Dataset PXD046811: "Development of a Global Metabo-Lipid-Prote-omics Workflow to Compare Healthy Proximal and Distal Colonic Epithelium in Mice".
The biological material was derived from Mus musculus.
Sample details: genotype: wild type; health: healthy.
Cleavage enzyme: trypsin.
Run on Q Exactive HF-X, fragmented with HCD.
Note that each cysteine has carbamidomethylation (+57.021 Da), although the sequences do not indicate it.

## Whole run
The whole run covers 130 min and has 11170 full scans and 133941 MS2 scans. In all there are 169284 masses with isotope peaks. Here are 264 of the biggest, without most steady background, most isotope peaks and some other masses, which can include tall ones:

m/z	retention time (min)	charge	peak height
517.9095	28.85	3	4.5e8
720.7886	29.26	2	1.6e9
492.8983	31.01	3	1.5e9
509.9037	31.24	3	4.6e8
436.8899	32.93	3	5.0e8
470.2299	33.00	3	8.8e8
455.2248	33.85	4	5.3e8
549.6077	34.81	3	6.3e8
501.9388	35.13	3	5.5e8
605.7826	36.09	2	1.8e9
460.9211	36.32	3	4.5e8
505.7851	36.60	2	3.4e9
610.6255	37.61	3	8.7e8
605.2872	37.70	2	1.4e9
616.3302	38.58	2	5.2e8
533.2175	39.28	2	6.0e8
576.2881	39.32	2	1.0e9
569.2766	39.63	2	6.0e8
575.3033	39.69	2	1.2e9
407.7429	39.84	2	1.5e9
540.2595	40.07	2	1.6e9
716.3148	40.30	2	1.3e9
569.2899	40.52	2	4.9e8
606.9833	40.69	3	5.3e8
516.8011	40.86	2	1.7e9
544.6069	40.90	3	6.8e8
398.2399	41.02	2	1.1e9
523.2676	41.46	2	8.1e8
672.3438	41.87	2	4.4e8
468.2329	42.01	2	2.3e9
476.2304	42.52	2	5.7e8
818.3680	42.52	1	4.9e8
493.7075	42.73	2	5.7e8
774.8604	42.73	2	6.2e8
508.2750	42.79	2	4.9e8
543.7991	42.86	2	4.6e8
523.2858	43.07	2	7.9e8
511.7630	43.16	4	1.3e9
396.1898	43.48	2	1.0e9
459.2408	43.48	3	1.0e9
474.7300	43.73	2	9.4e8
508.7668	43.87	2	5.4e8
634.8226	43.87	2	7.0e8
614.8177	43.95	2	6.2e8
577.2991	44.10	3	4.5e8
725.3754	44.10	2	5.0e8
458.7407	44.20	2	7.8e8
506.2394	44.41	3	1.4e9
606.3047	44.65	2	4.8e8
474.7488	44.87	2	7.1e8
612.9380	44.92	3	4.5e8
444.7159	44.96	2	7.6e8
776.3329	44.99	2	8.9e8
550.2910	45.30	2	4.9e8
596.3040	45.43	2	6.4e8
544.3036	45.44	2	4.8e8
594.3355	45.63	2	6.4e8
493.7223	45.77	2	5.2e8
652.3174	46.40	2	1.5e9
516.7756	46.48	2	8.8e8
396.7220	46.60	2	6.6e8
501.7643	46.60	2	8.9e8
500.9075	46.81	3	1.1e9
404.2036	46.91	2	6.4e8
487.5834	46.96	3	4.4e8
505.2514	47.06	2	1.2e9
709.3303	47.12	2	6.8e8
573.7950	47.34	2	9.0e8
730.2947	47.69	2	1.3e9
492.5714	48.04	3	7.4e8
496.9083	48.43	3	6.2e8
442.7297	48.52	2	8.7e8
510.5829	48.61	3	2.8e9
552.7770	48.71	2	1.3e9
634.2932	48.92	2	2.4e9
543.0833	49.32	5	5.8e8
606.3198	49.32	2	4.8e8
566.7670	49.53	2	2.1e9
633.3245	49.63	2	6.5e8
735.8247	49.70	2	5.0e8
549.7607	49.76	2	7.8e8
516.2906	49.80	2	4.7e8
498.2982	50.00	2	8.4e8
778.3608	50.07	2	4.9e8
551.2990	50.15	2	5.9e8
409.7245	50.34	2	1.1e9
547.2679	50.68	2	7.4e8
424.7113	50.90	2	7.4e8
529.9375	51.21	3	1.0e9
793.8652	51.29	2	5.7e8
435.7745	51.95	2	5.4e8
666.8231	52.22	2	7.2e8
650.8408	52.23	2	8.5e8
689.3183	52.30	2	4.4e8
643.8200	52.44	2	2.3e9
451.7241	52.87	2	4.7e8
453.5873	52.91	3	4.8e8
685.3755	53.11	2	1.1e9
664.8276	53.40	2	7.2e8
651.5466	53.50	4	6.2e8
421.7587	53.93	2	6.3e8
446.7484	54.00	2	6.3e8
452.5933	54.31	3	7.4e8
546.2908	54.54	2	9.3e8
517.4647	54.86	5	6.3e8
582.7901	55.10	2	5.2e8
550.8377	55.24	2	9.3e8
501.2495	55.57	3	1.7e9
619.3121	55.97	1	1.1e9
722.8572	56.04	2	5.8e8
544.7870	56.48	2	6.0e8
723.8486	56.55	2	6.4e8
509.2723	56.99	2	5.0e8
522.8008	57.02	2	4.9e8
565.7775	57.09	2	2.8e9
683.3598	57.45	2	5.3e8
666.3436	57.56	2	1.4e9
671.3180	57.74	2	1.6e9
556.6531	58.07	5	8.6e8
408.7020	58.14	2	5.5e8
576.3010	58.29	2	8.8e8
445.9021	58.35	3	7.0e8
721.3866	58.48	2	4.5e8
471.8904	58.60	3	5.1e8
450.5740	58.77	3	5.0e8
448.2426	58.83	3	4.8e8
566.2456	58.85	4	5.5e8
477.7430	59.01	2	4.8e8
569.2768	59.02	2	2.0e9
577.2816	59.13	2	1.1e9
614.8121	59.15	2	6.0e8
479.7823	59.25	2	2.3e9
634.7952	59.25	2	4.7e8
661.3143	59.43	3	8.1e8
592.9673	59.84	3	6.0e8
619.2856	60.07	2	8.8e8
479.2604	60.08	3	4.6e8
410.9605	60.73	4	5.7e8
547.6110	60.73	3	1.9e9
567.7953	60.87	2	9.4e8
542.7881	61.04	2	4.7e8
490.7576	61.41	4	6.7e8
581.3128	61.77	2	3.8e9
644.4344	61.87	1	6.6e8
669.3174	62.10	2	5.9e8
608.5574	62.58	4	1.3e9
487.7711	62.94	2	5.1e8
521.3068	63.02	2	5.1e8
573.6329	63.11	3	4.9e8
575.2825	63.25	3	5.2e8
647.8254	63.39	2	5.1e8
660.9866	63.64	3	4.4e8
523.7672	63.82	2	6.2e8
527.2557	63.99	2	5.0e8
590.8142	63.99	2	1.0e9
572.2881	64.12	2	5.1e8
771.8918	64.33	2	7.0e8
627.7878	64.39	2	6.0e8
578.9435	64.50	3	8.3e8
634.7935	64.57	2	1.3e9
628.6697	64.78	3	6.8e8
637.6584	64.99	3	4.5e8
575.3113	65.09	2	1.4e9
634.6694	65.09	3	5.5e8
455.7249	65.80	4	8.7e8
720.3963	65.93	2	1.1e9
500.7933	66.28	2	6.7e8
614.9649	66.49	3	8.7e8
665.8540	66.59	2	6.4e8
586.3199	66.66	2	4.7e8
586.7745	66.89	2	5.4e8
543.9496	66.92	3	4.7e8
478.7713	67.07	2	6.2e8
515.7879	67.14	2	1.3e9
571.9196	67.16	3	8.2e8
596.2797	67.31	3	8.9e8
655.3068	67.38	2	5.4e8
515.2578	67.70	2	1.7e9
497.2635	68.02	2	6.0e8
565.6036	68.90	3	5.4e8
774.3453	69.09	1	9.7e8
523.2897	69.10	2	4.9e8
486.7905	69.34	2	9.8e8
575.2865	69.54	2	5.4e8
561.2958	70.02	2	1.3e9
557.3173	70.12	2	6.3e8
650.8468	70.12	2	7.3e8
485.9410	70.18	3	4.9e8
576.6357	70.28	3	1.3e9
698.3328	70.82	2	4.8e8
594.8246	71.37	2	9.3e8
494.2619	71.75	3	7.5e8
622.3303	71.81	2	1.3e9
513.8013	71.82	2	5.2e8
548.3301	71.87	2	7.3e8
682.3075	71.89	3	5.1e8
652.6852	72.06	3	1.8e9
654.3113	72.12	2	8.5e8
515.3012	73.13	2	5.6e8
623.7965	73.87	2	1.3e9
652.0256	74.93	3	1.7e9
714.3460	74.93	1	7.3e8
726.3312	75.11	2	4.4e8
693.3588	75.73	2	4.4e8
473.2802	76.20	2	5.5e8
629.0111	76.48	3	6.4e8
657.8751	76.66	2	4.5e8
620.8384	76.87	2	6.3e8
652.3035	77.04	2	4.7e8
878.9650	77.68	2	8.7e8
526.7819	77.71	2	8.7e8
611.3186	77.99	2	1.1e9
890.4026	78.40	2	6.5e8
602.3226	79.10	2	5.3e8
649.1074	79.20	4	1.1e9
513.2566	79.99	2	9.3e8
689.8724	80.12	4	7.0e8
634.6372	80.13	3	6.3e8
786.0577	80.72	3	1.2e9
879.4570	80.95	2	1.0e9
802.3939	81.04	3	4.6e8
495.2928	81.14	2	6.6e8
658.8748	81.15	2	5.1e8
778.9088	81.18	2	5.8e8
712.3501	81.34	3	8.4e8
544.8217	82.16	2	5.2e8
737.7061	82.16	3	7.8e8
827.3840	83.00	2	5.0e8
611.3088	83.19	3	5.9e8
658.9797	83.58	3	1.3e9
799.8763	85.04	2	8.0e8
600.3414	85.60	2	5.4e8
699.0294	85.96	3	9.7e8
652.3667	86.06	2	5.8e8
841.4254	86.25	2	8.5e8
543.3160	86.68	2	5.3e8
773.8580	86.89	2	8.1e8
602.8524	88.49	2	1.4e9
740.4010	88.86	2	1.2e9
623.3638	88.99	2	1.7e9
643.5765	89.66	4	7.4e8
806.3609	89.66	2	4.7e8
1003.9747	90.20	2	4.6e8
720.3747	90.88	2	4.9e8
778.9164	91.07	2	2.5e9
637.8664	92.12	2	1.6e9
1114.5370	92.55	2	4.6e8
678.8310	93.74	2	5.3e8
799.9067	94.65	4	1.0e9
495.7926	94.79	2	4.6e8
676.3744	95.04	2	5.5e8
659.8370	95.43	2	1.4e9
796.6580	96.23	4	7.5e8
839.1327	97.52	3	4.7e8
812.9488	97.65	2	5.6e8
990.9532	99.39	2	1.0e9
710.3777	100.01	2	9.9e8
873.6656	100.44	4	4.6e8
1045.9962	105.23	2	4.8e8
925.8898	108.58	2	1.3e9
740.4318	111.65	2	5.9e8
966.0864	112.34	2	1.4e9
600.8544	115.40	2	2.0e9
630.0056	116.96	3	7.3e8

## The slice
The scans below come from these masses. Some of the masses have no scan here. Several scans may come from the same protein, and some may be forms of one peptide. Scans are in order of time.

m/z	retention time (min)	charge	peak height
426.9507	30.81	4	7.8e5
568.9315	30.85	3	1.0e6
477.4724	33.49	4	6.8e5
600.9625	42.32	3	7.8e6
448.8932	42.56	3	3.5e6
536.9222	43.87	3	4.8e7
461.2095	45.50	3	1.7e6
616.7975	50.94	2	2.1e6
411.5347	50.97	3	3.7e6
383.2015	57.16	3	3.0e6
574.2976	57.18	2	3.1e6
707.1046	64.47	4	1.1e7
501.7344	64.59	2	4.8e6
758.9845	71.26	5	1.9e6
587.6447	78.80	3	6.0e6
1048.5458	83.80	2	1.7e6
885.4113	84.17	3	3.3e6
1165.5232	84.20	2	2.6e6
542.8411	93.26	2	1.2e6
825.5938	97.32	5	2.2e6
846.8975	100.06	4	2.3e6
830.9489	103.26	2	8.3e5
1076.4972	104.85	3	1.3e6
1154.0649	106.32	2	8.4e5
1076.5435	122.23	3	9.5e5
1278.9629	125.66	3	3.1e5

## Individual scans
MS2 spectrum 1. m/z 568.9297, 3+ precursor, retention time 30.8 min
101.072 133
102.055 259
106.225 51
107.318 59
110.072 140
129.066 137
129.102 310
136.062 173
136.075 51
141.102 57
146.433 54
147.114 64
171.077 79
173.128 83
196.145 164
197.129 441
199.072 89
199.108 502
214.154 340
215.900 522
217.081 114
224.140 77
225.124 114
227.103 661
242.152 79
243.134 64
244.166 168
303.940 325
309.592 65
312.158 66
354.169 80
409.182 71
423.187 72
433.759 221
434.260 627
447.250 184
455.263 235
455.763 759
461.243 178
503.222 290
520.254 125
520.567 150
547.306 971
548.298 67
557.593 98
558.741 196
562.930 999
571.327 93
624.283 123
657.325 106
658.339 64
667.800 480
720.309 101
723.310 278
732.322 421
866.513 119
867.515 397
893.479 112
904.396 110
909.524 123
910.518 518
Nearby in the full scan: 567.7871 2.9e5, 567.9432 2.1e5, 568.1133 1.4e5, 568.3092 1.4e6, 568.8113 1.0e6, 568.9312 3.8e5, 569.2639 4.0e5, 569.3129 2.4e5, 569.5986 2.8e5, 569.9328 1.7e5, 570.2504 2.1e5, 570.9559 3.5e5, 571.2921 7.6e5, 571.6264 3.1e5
Peak annotations: 147.11 y1, 657.33 y5, 409.18 y6++, 904.40 y7, 503.22 y8++, 624.28 y10++, 667.80 y11++, 732.32 y12++, 242.15 b2, 129.10 y1-H2O, 558.74 y9-H2O++, 723.31 y12-H2O++, 224.14 b2-H2O, 225.12 b2-NH3, 354.17 b3-NH3, 101.07 a1, 214.15 a2, 562.93 parent-H2O+++, 102.06 Imm-E, 110.07 Imm-H
Peptide candidates: {"QIESIETSCHGCRK": "confident"}

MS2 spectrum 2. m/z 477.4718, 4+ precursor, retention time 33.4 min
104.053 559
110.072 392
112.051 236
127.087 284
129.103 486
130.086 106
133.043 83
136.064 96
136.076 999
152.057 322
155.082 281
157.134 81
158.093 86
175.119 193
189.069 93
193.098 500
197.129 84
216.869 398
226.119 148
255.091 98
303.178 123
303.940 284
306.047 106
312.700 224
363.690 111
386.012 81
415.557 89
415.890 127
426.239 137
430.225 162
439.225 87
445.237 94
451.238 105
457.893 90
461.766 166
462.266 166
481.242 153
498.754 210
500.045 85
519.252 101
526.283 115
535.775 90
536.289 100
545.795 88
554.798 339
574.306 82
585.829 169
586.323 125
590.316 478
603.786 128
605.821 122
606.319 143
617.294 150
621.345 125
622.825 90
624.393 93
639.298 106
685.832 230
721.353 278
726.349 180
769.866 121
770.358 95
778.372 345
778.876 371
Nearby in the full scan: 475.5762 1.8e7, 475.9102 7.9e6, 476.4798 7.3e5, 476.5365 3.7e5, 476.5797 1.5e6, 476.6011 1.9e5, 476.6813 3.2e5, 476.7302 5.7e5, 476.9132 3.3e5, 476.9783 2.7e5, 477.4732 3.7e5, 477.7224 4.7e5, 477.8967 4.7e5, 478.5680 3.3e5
Peak annotations: 175.12 y1, 303.18 y2, 617.29 y5, 430.23 y8++, 498.75 y9++, 605.82 y11++, 685.83 y12++, 721.35 y13++, 481.24 y13+++, 778.37 y14++, 519.25 y14+++, 189.07 b2, 158.09 y1-NH3, 769.87 y14-NH3++, 104.05 Imm-M, 110.07 Imm-H, 133.04 Imm-C(cam), 136.08 Imm-Y, 606.32 y11++ isotope, 778.88 y14++ isotope
Peptide candidates: {"MGYNACTLHGGKGQEQR": "confident"}

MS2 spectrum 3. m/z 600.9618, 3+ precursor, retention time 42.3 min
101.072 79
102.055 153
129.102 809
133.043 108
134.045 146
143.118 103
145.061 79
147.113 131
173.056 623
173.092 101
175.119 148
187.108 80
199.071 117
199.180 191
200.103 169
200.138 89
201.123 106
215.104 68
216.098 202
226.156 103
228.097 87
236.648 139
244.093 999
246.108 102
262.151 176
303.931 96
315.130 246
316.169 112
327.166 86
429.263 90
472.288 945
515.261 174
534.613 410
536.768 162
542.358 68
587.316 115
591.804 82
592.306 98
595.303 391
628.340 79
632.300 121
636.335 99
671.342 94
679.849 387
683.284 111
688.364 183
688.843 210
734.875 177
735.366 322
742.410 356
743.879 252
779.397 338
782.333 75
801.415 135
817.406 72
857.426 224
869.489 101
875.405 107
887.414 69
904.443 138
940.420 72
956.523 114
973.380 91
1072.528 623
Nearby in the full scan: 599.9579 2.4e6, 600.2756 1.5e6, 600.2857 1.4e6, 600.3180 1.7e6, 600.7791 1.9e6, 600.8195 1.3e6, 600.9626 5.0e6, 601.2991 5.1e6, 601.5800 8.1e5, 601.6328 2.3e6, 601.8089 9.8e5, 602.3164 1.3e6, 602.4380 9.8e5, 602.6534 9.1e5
Peak annotations: 175.12 y1, 262.15 y2, 472.29 y4, 236.65 y4++, 587.32 y5, 688.36 y6, 817.41 y7, 904.44 y8, 1072.53 y10, 536.77 y10++, 636.34 y12++, 679.85 y13++, 743.88 y14++, 779.40 y15++, 173.06 b2, 244.09 b3, 315.13 b4, 671.34 y6-NH3, 887.41 y8-NH3, 591.80 y11-H2O++, 592.31 y11-NH3++, 734.88 y14-H2O++, 735.37 y14-NH3++, 145.06 a2, 216.10 a3, 200.10 int(AQ), 200.14 int(AK), 201.12 int(LS), 226.16 int(KP), 101.07 Imm-Q, 102.06 Imm-E
Peptide candidates: {"DGAAQSAKPASETDPLSR": "confident"}

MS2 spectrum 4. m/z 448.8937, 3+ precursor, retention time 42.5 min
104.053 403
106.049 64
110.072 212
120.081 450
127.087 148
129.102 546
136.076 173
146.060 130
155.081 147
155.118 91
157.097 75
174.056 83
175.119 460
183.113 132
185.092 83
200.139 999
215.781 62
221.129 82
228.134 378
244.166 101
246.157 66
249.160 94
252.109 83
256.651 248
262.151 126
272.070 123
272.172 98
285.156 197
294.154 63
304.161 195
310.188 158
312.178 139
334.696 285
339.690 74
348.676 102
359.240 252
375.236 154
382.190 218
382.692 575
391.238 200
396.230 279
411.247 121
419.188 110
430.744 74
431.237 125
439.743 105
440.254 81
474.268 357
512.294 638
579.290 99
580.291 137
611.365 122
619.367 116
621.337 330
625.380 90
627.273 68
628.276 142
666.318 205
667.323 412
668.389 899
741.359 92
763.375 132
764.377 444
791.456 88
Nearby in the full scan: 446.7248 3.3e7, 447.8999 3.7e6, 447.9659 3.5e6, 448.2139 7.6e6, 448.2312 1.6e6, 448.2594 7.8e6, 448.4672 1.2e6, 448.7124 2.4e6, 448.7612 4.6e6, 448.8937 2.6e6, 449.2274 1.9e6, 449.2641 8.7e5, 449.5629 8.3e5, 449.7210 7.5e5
Peak annotations: 175.12 y1, 246.16 y2, 359.24 y3, 474.27 y4, 621.34 y5, 252.11 b2, 110.07 Imm-H, 120.08 Imm-F
Peptide candidates: {"NHKGDTAFDLAR": "confident"}
Likely co-fragmented peptide: NLGVHISR, 2+, precursor 448.26. Ions: 228.13 b2, 262.15 y2, 285.16 b3, 375.24 y3, 512.29 y4, 611.37 y5, 668.39 y6

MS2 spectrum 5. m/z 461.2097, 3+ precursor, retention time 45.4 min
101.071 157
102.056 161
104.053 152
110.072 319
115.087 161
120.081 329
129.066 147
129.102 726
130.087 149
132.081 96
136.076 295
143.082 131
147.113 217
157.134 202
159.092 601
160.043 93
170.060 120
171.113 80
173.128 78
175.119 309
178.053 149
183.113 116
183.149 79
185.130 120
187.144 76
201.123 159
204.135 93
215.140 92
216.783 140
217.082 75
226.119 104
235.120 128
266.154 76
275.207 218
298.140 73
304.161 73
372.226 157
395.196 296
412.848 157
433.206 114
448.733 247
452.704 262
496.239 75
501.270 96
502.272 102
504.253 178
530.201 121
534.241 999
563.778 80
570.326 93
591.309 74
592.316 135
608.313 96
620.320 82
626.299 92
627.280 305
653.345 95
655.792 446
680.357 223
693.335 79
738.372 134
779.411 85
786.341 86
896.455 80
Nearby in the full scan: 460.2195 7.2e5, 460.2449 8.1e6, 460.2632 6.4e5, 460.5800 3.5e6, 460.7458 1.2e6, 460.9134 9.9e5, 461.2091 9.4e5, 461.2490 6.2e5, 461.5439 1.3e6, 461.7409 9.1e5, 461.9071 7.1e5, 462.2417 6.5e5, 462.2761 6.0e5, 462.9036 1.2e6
Peak annotations: 175.12 y1, 304.16 y2, 266.15 y4++, 395.20 y6++, 534.24 y8++, 627.28 y9++, 655.79 y10++, 129.07 b2, 101.07 a2, 102.06 Imm-E, 136.08 Imm-Y, 159.09 Imm-W
Peptide candidates: {"AGWYDEEARER": "confident"}

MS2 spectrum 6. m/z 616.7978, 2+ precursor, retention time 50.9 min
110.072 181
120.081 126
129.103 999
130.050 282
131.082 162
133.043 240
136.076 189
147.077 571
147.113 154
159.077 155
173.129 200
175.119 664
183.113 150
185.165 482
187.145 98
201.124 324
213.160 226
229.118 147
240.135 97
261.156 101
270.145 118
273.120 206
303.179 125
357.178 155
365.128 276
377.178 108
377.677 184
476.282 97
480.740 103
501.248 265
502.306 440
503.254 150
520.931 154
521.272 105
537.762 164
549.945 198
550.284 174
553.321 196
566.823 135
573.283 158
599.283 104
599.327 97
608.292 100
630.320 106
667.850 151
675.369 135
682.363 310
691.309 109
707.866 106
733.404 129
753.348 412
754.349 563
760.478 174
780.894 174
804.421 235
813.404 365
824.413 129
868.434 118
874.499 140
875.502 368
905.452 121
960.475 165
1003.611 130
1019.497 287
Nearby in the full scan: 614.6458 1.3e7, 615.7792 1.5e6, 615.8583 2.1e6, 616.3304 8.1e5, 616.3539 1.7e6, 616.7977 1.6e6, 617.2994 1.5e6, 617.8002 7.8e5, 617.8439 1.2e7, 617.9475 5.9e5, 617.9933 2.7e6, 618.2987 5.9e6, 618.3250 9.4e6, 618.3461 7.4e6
Peak annotations: 175.12 y1, 303.18 y2, 553.32 y4, 682.36 y5, 813.40 y6, 960.48 y7, 480.74 y7++, 537.76 y8++, 573.28 y9++, 159.08 b2, 273.12 b3, 131.08 a2, 110.07 Imm-H, 120.08 Imm-F
Peptide candidates: {"SANFMEHIQR": "confident"}

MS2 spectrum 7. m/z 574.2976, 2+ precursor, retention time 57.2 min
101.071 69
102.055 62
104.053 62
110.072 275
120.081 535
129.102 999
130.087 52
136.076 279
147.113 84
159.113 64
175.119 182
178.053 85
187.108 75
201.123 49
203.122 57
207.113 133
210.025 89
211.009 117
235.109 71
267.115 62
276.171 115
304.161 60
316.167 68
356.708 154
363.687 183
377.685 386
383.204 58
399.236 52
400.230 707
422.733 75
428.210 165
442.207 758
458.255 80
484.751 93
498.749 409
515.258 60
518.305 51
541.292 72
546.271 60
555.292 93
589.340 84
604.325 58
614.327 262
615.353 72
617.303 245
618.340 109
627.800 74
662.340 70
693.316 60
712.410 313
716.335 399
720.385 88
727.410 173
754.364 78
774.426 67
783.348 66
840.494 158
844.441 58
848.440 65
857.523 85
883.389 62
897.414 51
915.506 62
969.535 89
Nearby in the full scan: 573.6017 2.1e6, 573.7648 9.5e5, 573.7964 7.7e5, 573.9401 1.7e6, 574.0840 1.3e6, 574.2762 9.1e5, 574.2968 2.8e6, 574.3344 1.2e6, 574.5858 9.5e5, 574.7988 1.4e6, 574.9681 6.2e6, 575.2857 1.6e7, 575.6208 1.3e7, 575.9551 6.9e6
Peak annotations: 175.12 y1, 716.34 y5, 304.16 b3, 844.44 b7, 129.10 a2, 276.17 a3, 102.06 Imm-E, 120.08 Imm-F
Peptide candidates: {"GVFKPWEER": "fairly confident"}
Likely co-fragmented peptide: SRFPEHELIVDPQR, 3+, precursor 574.97. Ions: 400.23 y3, 515.26 y4, 614.33 y5, 617.30 b5, 727.41 y6, 754.36 b6, 840.49 y7, 969.54 y8

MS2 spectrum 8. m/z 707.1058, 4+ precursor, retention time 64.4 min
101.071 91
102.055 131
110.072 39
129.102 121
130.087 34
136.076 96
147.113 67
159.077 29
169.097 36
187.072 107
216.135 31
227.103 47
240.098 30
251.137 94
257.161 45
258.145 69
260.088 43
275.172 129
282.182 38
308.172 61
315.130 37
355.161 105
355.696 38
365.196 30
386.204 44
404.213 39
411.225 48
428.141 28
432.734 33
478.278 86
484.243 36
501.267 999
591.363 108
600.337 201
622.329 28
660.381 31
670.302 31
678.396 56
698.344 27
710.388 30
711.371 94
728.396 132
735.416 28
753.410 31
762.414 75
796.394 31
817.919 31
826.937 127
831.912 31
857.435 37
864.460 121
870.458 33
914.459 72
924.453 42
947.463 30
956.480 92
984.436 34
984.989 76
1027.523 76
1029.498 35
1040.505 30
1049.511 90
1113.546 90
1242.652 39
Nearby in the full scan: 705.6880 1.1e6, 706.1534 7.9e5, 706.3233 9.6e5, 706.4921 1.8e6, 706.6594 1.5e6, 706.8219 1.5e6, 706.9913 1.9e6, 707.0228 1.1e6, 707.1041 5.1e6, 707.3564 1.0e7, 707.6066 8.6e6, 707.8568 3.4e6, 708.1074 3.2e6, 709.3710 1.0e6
Peak annotations: 147.11 y1, 275.17 y2, 404.21 y3, 501.27 y4, 251.14 y4++, 600.34 y5, 728.40 y6, 857.44 y7, 914.46 y8, 308.17 b3, 365.20 b4, 478.28 b5, 591.36 b6, 678.40 b7, 735.42 b8, 864.46 b9, 432.73 b9++, 1027.52 b10, 1242.65 b12, 762.41 b15++, 826.94 b16++, 870.46 b17++, 956.48 b19++, 984.99 b20++, 1049.51 b21++, 1113.55 b22++, 129.10 y1-H2O, 130.09 y1-NH3, 257.16 y2-H2O, 258.15 y2-NH3, 386.20 y3-H2O, 484.24 y4-NH3, 710.39 y6-H2O, 711.37 y6-NH3, 355.70 y6-H2O++, 660.38 b7-H2O, 753.41 b15-H2O++, 1040.51 b21-H2O++, 159.08 int(GE-CO), 169.10 int(PA), 187.07 int(GE), 216.14 int(SK), 227.10 int(PE), 260.09 int(SGD), 282.18 int(PAL), 315.13 int(GEQ), 355.16 int(PEQ), 411.23 int(PALE), 101.07 Imm-Q, 102.06 Imm-E, 110.07 Imm-H, 136.08 Imm-Y
Peptide candidates: {"LGHGLLSGEYSKPALESGDGEQVPEQK": "confident"}

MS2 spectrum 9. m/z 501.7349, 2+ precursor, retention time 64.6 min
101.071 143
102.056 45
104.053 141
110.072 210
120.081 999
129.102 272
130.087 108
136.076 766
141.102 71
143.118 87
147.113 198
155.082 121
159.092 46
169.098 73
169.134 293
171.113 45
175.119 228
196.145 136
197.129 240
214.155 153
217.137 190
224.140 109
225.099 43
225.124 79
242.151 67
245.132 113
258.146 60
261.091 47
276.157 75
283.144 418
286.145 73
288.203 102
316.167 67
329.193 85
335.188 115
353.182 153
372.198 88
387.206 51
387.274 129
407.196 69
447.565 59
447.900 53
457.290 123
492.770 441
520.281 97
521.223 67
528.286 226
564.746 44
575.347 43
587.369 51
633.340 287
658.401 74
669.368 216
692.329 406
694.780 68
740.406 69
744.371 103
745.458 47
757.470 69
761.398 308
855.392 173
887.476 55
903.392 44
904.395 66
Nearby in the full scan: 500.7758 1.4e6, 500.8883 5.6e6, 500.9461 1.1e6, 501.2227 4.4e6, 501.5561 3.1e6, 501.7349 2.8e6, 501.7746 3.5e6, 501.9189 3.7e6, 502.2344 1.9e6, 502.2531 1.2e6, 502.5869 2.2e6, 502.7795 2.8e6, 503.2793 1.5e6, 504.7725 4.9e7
Peak annotations: 147.11 y1, 276.16 y2, 407.20 y3, 520.28 y4, 692.33 y6, 855.39 y7, 129.10 y1-H2O, 130.09 y1-NH3, 258.15 y2-H2O, 283.14 a2, 102.06 Imm-E, 104.05 Imm-M, 120.08 Imm-F, 136.08 Imm-Y
Peptide candidates: {"FYGDLMEK": "confident"}
Likely co-fragmented peptide: YPGMPAFAPDKPGR, 3+, precursor 501.92. Ions: 175.12 y1, 329.19 y3, 457.29 y4, 669.37 y6, 740.41 y7, 887.48 y8

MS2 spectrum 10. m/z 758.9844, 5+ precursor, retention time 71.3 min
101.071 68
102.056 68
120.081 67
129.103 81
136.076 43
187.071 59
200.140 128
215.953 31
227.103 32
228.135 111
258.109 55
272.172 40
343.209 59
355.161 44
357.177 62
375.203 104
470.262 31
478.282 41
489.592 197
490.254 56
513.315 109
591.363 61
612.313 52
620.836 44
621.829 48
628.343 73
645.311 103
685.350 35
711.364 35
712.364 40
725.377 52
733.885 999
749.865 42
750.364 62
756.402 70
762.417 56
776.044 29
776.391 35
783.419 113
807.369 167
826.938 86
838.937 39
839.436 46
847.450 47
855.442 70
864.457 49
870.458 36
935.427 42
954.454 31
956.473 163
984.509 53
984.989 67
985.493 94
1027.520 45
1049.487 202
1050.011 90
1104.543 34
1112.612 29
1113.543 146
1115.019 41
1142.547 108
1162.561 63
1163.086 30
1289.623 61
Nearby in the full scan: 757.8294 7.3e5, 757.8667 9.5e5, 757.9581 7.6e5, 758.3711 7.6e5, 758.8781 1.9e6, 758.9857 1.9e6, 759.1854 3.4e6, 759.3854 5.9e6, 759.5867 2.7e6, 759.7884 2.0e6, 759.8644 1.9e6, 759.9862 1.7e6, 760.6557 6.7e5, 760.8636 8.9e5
Relative to scan 8, the neutral mass is about 965.49 Da heavier. The peaks in common include that scan's b9, b10, b15++, b16++, b17++, b19++, b20++ and b22++. Shifted by that mass, divided by the ion's charge: scan 8's y1 to 1112.61 (y10 here), y4++ to 733.89 (y13++ here).
Peak annotations: 272.17 y2, 343.21 y3, 513.32 y5, 628.34 y6, 756.40 y7, 984.51 y9, 1112.61 y10, 620.84 y11++, 685.35 y12++, 733.89 y13++, 489.59 y13+++, 783.42 y14++, 847.45 y15++, 478.28 b5, 591.36 b6, 864.46 b9, 1027.52 b10, 621.83 b12++, 762.42 b15++, 826.94 b16++, 870.46 b17++, 956.47 b19++, 984.99 b20++, 1113.54 b22++, 1163.09 b23++, 725.38 y13-NH3++, 838.94 y15-NH3++, 1104.54 b22-H2O++, 187.07 int(GE), 200.14 int(QV-CO), 227.10 int(PE), 228.14 int(QV), 355.16 int(PEQ), 711.36 int(PEQKEV), 101.07 Imm-Q, 102.06 Imm-E, 136.08 Imm-Y, 839.44 y15-NH3++ isotope, 985.49 b20++ isotope
Peptide candidates: {"LGHGLLSGEYSKPALESGDGEQVPEQKEVQDGIAPR": "confident"}
Likely co-fragmented peptide: AGEVINQPMMMAAR, 2+, precursor 759.87. Ions: 258.11 b3, 357.18 b4, 470.26 b5, 712.36 b7, 807.37 y7, 935.43 y8, 1162.56 y10

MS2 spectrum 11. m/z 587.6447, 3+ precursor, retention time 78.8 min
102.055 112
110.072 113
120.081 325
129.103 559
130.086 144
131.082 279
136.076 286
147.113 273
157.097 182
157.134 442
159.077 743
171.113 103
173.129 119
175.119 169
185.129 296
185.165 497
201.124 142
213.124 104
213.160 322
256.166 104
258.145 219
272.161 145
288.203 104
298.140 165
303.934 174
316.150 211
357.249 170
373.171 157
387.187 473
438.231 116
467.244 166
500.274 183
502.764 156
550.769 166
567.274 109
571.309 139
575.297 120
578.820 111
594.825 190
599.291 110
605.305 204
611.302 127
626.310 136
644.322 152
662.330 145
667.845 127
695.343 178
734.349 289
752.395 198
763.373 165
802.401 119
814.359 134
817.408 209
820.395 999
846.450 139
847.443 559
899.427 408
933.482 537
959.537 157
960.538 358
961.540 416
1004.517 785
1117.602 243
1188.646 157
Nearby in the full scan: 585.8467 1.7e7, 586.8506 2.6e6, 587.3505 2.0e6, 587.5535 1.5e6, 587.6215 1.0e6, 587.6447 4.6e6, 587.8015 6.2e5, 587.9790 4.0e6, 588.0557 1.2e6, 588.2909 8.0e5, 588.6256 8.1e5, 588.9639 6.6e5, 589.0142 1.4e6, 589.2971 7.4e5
Peak annotations: 147.11 y1, 820.40 y7, 933.48 y8, 467.24 y8++, 1117.60 y10, 1188.65 y11, 594.83 y11++, 129.10 y1-H2O, 130.09 y1-NH3, 258.15 y2-H2O, 256.17 int(LAA), 102.06 Imm-E, 120.08 Imm-F
Peptide candidates: {"FSAGPLAAIICDVLGEK": "fairly confident"}

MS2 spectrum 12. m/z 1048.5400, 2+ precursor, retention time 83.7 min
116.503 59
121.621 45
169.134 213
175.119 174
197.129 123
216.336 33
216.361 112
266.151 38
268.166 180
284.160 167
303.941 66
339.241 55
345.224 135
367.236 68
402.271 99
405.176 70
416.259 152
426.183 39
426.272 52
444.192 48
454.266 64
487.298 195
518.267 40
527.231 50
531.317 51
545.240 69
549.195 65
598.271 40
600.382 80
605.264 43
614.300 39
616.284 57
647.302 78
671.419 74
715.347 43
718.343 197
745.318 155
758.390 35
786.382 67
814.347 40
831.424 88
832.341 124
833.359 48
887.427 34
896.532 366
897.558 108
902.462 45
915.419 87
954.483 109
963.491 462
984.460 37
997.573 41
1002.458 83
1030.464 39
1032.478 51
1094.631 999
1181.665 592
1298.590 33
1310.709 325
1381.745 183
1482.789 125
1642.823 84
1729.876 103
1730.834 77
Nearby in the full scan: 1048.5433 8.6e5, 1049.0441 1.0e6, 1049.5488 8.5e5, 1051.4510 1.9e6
Peak annotations: 175.12 y1, 345.22 y3, 416.26 y4, 487.30 y5, 600.38 y6, 671.42 y7, 896.53 y9, 997.57 y10, 1094.63 y11, 1181.67 y12, 1310.71 y13, 1381.75 y14, 1482.79 y15, 1642.82 y16, 963.49 y19++, 268.17 b3, 367.24 b4, 454.27 b5, 614.30 b6, 715.35 b7, 786.38 b8, 915.42 b9, 1002.46 b10, 954.48 y19-H2O++, 339.24 a4, 426.27 a5, 758.39 a8, 887.43 a9, 169.13 int(PV-CO), 197.13 int(PV), 266.15 int(PVS-H2O), 284.16 int(PVS), 444.19 int(PVSC), 545.24 int(PVSCT)
Peptide candidates: {"GLPVSCTAESPTPQALAAGIR": "confident"}

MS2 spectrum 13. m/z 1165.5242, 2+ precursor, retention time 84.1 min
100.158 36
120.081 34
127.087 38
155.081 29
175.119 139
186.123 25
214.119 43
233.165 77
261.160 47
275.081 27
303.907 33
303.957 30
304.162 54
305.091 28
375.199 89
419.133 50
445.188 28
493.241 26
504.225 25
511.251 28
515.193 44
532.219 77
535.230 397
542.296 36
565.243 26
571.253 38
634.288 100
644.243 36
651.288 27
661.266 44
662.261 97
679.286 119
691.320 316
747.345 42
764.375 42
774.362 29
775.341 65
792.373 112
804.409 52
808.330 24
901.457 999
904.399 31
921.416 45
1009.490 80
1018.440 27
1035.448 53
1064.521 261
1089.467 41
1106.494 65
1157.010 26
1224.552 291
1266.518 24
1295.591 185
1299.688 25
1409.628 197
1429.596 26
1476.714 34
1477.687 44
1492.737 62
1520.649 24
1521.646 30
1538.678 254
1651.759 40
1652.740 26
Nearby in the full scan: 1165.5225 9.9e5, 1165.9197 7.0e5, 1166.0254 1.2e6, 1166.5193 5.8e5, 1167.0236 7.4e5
Peak annotations: 175.12 y1, 304.16 y2, 375.20 y3, 535.23 y4, 691.32 y6, 804.41 y7, 901.46 y8, 1064.52 y9, 1224.55 y10, 1295.59 y11, 1409.63 y12, 1538.68 y13, 1651.76 y14, 261.16 b2, 565.24 b5, 679.29 b6, 792.37 b7, 921.42 b8, 1035.45 b9, 1106.49 b10, 1266.52 b11, 1429.60 b12, 1520.65 y13-H2O, 1521.65 y13-NH3, 662.26 b6-NH3, 774.36 b7-H2O, 775.34 b7-NH3, 904.40 b8-NH3, 1018.44 b9-NH3, 1089.47 b10-NH3, 233.17 a2, 651.29 a6, 764.38 a7, 1157.01 parent-NH3++, 275.08 int(CN), 305.09 int(SGC), 419.13 int(SGCN), 445.19 int(GCNI), 120.08 Imm-F
Peptide candidates: {"IFSGCNIENACYPLGVCAER": "confident"}

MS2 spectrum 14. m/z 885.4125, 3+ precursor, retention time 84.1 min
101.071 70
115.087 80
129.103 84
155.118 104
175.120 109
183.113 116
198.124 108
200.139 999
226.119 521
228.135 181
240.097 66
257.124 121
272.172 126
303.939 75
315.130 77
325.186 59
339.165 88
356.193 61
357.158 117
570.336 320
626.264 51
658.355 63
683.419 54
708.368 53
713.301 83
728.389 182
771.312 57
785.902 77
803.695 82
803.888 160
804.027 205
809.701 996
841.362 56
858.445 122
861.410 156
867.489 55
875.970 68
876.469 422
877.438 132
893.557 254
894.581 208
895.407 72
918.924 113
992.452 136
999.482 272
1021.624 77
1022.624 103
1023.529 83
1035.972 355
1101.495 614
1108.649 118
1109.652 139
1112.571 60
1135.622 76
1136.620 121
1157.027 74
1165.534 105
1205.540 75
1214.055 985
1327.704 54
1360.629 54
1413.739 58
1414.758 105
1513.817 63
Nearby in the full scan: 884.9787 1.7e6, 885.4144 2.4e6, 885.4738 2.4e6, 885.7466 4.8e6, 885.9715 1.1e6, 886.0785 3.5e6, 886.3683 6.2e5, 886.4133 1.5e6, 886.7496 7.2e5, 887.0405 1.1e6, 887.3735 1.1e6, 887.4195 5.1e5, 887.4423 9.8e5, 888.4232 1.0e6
Peak annotations: 175.12 y1, 803.89 y13++, 861.41 y14++, 918.92 y15++, 992.45 y16++, 1035.97 y17++, 1101.50 y18++, 1165.53 y19++, 1214.06 y20++, 809.70 y20+++, 228.14 b2, 325.19 b3, 1205.54 y20-NH3++, 200.14 a2, 357.16 int(PQM), 101.07 Imm-Q
Peptide candidates: {"NIPQMSFDDTEREPEQTFSLNR": "fairly confident"}
Likely co-fragmented peptide: QQVSSMSGAPLLPQGLR, 2+, precursor 884.97. Ions: 257.12 b2, 356.19 b3, 570.34 y5, 683.42 y6, 893.56 y8, 1021.62 y10, 1108.65 y11

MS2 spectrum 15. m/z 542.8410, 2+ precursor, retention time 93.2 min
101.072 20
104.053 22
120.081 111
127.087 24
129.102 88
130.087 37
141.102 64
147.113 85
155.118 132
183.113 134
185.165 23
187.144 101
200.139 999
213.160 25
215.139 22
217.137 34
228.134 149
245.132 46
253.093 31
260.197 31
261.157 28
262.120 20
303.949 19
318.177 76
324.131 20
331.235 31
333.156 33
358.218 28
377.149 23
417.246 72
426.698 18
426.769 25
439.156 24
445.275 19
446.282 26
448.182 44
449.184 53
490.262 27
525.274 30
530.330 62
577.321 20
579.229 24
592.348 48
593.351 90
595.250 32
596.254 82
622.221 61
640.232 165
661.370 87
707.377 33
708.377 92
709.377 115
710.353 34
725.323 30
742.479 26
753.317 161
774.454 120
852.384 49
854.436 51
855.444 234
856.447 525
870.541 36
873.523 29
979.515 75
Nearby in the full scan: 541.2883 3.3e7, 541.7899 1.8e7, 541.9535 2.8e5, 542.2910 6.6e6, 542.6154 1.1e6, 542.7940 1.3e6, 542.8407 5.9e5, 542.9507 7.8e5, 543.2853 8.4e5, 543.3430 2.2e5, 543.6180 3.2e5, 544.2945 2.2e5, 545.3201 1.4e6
Peak annotations: 147.11 y1, 260.20 y2, 742.48 y7, 870.54 y8, 215.14 b2, 129.10 y1-H2O, 130.09 y1-NH3, 187.14 a2, 101.07 Imm-Q
Peptide candidates: {"TLQNIAALLK": "fairly confident"}
Likely co-fragmented peptide: DHADSNIVIMLVGNK, 3+, precursor 542.62. Ions: 253.09 b2, 261.16 y2, 318.18 y3, 324.13 b3, 417.25 y4, 439.16 b4, 530.33 y5, 640.23 b6, 661.37 y6, 753.32 b7, 774.45 y7, 852.38 b8, 873.52 y8

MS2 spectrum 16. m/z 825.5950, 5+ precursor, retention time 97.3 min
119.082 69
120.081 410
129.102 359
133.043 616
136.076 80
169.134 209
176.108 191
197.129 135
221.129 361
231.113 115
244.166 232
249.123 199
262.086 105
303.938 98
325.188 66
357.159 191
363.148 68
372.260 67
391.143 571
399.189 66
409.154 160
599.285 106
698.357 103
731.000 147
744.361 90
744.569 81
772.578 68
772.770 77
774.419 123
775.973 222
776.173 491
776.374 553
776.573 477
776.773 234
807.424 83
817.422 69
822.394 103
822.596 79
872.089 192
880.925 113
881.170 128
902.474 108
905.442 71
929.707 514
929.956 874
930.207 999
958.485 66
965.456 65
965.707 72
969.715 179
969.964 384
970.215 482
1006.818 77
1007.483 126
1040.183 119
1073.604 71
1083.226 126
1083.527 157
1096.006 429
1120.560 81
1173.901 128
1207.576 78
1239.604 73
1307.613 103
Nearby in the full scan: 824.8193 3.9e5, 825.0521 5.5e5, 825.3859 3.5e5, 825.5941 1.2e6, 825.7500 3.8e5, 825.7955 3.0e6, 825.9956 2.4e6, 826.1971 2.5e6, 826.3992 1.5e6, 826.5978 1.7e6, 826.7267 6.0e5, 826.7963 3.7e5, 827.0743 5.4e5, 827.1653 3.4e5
Peak annotations: 244.17 y2, 372.26 y3, 774.42 y6, 902.47 y7, 731.00 y18+++, 1307.61 y22++, 872.09 y22+++, 1006.82 y25+++, 1120.56 y28+++, 1173.90 y29+++, 775.97 y32^5, 249.12 b2, 409.15 b3, 1096.01 b18++, 129.10 y1-H2O, 929.96 y15-H2O++, 231.11 b2-H2O, 391.14 b3-H2O, 958.49 b16-H2O++, 1007.48 b17-NH3++, 221.13 a2, 325.19 int(PVQ), 357.16 int(CPV), 599.29 int(PVCLE), 698.36 int(PVCLEV), 120.08 Imm-F, 133.04 Imm-C(cam), 776.17 y32^5 isotope, 776.37 y32^5 2nd isotope, 776.57 y32^5 3rd isotope
Peptide candidates: {"FTCPVCLEVFEKPVQVPCGHVFCSACLQECLKPK": "fairly confident"}

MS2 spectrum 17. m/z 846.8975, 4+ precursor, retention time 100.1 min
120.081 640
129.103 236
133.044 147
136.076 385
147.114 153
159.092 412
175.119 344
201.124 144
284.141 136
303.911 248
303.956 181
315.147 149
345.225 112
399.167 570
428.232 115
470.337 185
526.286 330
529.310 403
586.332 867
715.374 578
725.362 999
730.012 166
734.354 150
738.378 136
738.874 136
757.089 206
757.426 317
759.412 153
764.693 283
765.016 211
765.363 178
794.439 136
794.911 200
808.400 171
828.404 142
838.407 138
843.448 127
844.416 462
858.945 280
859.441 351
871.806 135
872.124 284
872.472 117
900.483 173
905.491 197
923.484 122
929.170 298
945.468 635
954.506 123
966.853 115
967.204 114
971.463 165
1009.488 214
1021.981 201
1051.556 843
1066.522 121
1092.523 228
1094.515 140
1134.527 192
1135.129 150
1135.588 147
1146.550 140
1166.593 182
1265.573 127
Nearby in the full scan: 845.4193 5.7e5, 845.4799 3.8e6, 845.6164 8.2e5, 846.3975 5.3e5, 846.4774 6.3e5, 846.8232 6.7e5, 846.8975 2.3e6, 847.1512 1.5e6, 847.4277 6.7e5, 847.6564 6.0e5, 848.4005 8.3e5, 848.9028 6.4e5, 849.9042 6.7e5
Peak annotations: 175.12 y1, 345.23 y3, 529.31 y5, 586.33 y6, 715.37 y7, 844.42 y8, 945.47 y9, 1092.52 y10, 759.41 b6, 738.38 b12++, 794.91 b13++, 858.95 b15++, 1009.49 b17++, 1066.52 b18++, 1146.55 b19++, 764.69 b19+++, 315.15 int(GAW), 428.23 int(WLGA), 120.08 Imm-F, 133.04 Imm-C(cam), 159.09 Imm-W, 738.87 b12++ isotope, 859.44 b15++ isotope
Peptide candidates: {"RLQVFDKDTGEWLGAWDNCFTEEGPSAVR selected as M+1": "fairly confident", "RLQVFDKDTGEWLGAWDN[Deamidated]CFTEEGPSAVR": "doubtful"}
Deamidation and a 13C precursor both add about 1 Da.

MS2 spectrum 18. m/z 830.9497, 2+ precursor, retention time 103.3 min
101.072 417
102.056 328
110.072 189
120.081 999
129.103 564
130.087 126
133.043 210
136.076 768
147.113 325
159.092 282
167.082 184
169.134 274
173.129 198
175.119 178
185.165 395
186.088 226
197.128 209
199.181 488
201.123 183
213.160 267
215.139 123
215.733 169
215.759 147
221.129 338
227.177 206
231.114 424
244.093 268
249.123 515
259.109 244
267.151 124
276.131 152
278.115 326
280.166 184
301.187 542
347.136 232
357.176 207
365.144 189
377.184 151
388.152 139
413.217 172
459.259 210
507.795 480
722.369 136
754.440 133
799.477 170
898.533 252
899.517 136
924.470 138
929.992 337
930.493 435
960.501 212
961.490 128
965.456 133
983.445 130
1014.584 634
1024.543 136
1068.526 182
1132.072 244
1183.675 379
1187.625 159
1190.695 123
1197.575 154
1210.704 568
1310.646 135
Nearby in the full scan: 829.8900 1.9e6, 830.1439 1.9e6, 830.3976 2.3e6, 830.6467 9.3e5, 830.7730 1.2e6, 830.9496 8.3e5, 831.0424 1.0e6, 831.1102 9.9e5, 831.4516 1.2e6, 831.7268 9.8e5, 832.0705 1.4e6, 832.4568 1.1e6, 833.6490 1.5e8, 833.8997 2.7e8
Peak annotations: 147.11 y1, 301.19 y3, 459.26 y5, 799.48 y8, 898.53 y9, 1183.68 y12, 278.12 b2, 365.14 b3, 129.10 y1-H2O, 130.09 y1-NH3, 347.14 b3-H2O, 101.07 Imm-Q, 136.08 Imm-Y
Peptide candidates: {"YNSLGDLVQVLGTPGK": "confident"}
Likely co-fragmented peptide: EFESSFQYYLENNWLQHEK, 3+, precursor 831.04. Ions: 413.22 y3, 1068.53 y8, 1197.58 y9, 1310.65 y10

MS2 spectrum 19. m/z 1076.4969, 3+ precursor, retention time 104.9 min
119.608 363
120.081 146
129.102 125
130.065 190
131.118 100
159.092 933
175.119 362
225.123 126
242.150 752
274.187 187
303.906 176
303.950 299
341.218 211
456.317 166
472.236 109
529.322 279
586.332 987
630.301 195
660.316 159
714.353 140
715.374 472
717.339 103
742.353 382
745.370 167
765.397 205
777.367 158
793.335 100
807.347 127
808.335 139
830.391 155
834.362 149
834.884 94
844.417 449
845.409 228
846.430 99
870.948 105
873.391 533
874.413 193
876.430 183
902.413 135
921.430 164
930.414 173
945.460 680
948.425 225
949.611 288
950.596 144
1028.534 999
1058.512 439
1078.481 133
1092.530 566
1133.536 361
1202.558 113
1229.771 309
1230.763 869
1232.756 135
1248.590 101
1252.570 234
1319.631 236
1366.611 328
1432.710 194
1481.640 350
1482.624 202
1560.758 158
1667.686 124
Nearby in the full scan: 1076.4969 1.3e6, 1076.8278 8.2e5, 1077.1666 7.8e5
Peak annotations: 175.12 y1, 274.19 y2, 586.33 y6, 715.37 y7, 844.42 y8, 945.46 y9, 1092.53 y10, 1252.57 y11, 1366.61 y12, 1481.64 y13, 834.36 y14++, 242.15 b2, 341.22 b3, 846.43 b7, 1133.54 b10, 1319.63 b11, 660.32 b11++, 1432.71 b12, 745.37 b13++, 1560.76 b14, 225.12 b2-NH3, 120.08 Imm-F, 159.09 Imm-W
Peptide candidates: {"LQVFDKDTGEWLGAWDNCFTEEGPSAVR": "confident"}

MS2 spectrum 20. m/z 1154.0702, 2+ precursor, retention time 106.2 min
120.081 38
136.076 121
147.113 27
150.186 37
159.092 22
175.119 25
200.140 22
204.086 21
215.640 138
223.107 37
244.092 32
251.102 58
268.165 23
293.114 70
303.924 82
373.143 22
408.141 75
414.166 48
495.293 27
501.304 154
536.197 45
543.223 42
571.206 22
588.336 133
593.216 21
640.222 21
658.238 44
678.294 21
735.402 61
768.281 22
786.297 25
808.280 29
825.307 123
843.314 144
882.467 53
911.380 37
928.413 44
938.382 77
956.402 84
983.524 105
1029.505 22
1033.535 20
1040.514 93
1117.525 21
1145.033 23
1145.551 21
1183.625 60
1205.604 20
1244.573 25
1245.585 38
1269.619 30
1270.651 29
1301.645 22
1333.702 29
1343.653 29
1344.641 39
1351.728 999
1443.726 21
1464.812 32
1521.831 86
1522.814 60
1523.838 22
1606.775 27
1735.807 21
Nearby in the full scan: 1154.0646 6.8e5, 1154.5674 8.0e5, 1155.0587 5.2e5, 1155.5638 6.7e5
Peak annotations: 147.11 y1, 501.30 y5, 588.34 y6, 735.40 y7, 882.47 y8, 983.52 y9, 1183.63 y11, 1351.73 y13, 1464.81 y14, 1521.83 y15, 251.10 b2, 414.17 b3, 658.24 b5, 786.30 b6, 843.31 b7, 956.40 b8, 640.22 b5-H2O, 768.28 b6-H2O, 825.31 b7-H2O, 938.38 b8-H2O, 223.11 a2, 1145.55 parent-NH3++, 244.09 int(DQ), 268.17 int(GIP), 293.11 int(YE), 408.14 int(YED), 536.20 int(YEDQ), 571.21 int(YYED), 120.08 Imm-F, 136.08 Imm-Y
Peptide candidates: {"SYYEDQGIPASITFFSPSGLK": "fairly confident"}

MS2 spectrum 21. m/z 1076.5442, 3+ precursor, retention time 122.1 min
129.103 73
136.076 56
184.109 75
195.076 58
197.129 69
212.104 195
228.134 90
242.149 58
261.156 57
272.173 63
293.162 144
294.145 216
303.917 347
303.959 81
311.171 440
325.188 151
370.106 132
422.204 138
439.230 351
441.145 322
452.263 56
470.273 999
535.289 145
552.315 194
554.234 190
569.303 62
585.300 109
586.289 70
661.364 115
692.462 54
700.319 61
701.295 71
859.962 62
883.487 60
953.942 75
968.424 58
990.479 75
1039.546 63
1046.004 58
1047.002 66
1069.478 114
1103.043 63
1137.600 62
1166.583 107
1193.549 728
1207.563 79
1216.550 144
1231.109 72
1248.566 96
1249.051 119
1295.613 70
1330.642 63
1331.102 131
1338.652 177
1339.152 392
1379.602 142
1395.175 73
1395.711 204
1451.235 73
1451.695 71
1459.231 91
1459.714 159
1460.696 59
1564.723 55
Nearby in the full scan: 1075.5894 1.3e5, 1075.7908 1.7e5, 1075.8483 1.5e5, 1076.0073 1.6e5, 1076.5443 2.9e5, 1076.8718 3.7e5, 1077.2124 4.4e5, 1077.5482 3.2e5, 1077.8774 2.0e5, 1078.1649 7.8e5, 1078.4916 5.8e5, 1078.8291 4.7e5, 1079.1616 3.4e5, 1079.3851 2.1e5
Peak annotations: 272.17 y2, 470.27 y4, 585.30 y5, 700.32 y6, 968.42 y8, 1069.48 y9, 1216.55 y10, 1379.60 y11, 953.94 y16++, 1046.00 y18++, 1166.58 y20++, 1231.11 y21++, 1338.65 y23++, 1395.18 y24++, 1459.23 y25++, 212.10 b2, 311.17 b3, 439.23 b4, 552.32 b5, 1137.60 b10, 452.26 y4-H2O, 195.08 b2-NH3, 293.16 b3-H2O, 294.15 b3-NH3, 422.20 b4-NH3, 535.29 b5-NH3, 184.11 a2, 197.13 int(PV), 228.13 int(VQ), 242.15 int(QI), 325.19 int(PVQ), 136.08 Imm-Y, 1339.15 y23++ isotope
Peptide candidates: {"NPVQISQEQLLALETALYFTHMDDPTPR": "confident"}

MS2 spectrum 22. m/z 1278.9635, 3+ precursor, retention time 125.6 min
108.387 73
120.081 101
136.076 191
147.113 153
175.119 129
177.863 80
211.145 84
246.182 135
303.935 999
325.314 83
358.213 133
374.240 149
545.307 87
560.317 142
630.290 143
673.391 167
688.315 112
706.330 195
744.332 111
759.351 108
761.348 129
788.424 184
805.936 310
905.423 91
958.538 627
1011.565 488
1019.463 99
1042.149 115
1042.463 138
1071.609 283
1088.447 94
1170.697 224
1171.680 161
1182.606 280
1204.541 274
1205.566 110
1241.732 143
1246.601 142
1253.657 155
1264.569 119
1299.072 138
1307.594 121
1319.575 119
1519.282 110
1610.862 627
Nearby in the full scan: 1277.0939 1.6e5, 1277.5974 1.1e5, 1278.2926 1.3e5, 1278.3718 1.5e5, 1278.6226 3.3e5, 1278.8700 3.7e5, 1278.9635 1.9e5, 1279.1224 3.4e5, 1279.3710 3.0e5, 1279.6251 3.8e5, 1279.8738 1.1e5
Peak annotations: 175.12 y1, 545.31 y4, 1011.57 y8, 1182.61 y10, 1253.66 y11, 1610.86 y14, 805.94 y14++, 706.33 b6, 905.42 b8, 1019.46 b9, 688.32 b6-H2O, 759.35 b7-H2O, 358.21 int(PLF), 630.29 int(PDFAAQ), 120.08 Imm-F
Peptide candidates: {"TMMQTLAQNPDFAAQMMVNVPLFAGNPQLQEQLR selected as M+2": "fairly confident"}

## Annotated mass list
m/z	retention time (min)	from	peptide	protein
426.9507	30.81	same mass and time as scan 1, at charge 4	QIESIETSCHGCRK	Rnf114
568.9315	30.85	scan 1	QIESIETSCHGCRK	Rnf114
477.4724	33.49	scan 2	MGYNACTLHGGKGQEQR	Ddx23
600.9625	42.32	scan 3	DGAAQSAKPASETDPLSR	Rnf114
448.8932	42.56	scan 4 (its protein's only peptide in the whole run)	NHKGDTAFDLAR	Cdkn2c (rests on one peptide)
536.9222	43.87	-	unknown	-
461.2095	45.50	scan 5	AGWYDEEARER	Trim56
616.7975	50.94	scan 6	SANFMEHIQR	Rnf114
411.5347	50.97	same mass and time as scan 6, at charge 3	SANFMEHIQR	Rnf114
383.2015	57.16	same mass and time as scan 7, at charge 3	GVFKPWEER	Pithd1
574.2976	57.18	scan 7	GVFKPWEER	Pithd1
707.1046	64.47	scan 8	LGHGLLSGEYSKPALESGDGEQVPEQK	Usp5
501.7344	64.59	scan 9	FYGDLMEK	Ddx23
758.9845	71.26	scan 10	LGHGLLSGEYSKPALESGDGEQVPEQKEVQDGIAPR	Usp5
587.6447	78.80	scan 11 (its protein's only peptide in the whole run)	FSAGPLAAIICDVLGEK	Slc16a4 (rests on one peptide)
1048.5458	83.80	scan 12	GLPVSCTAESPTPQALAAGIR	Uros
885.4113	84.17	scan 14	NIPQMSFDDTEREPEQTFSLNR	Pithd1
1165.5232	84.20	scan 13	IFSGCNIENACYPLGVCAER	Cda
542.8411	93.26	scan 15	TLQNIAALLK	Cog7
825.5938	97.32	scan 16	FTCPVCLEVFEKPVQVPCGHVFCSACLQECLKPK	Rnf114
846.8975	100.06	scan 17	RLQVFDKDTGEWLGAWDNCFTEEGPSAVR selected as M+1	Nhlrc3
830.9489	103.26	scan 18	YNSLGDLVQVLGTPGK	Nhlrc3
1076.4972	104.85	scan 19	LQVFDKDTGEWLGAWDNCFTEEGPSAVR	Nhlrc3
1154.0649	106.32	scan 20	SYYEDQGIPASITFFSPSGLK	Uros
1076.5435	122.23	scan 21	NPVQISQEQLLALETALYFTHMDDPTPR	Ca12
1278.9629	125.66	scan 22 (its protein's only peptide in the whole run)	TMMQTLAQNPDFAAQMMVNVPLFAGNPQLQEQLR selected as M+2	Ubqln4 (rests on one peptide)

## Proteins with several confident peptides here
- Scans 1, 3, 6 and 16: 4 peptides of E3 ubiquitin-protein ligase RNF114 (Rnf114, Q9ET26). These scans cover residues 10-61, 84-97 and 189-198 of its 229 residues.
- Scans 2 and 9: 2 peptides of Probable ATP-dependent RNA helicase DDX23 (Ddx23, D3Z0M9). These scans cover residues 318-325 and 686-702 of its 819 residues.
- Scans 7 and 14: 2 peptides of PITH domain-containing protein 1 (Pithd1, Q8BWR2). These scans cover residues 53-61 and 110-131 of its 211 residues.
- Scans 8 and 10: 2 peptides of Ubiquitin carboxyl-terminal hydrolase 5 (Usp5, P56399). These scans cover residues 380-415 of its 858 residues.
- Scans 12 and 20: 2 peptides of Uroporphyrinogen-III synthase (Uros, P51163). These scans cover residues 182-202 and 236-256 of its 265 residues.
- Scans 17, 18 and 19: 3 peptides of NHL repeat-containing protein 3 (Nhlrc3, Q8CCH2). These scans cover residues 138-153 and 236-264 of its 347 residues.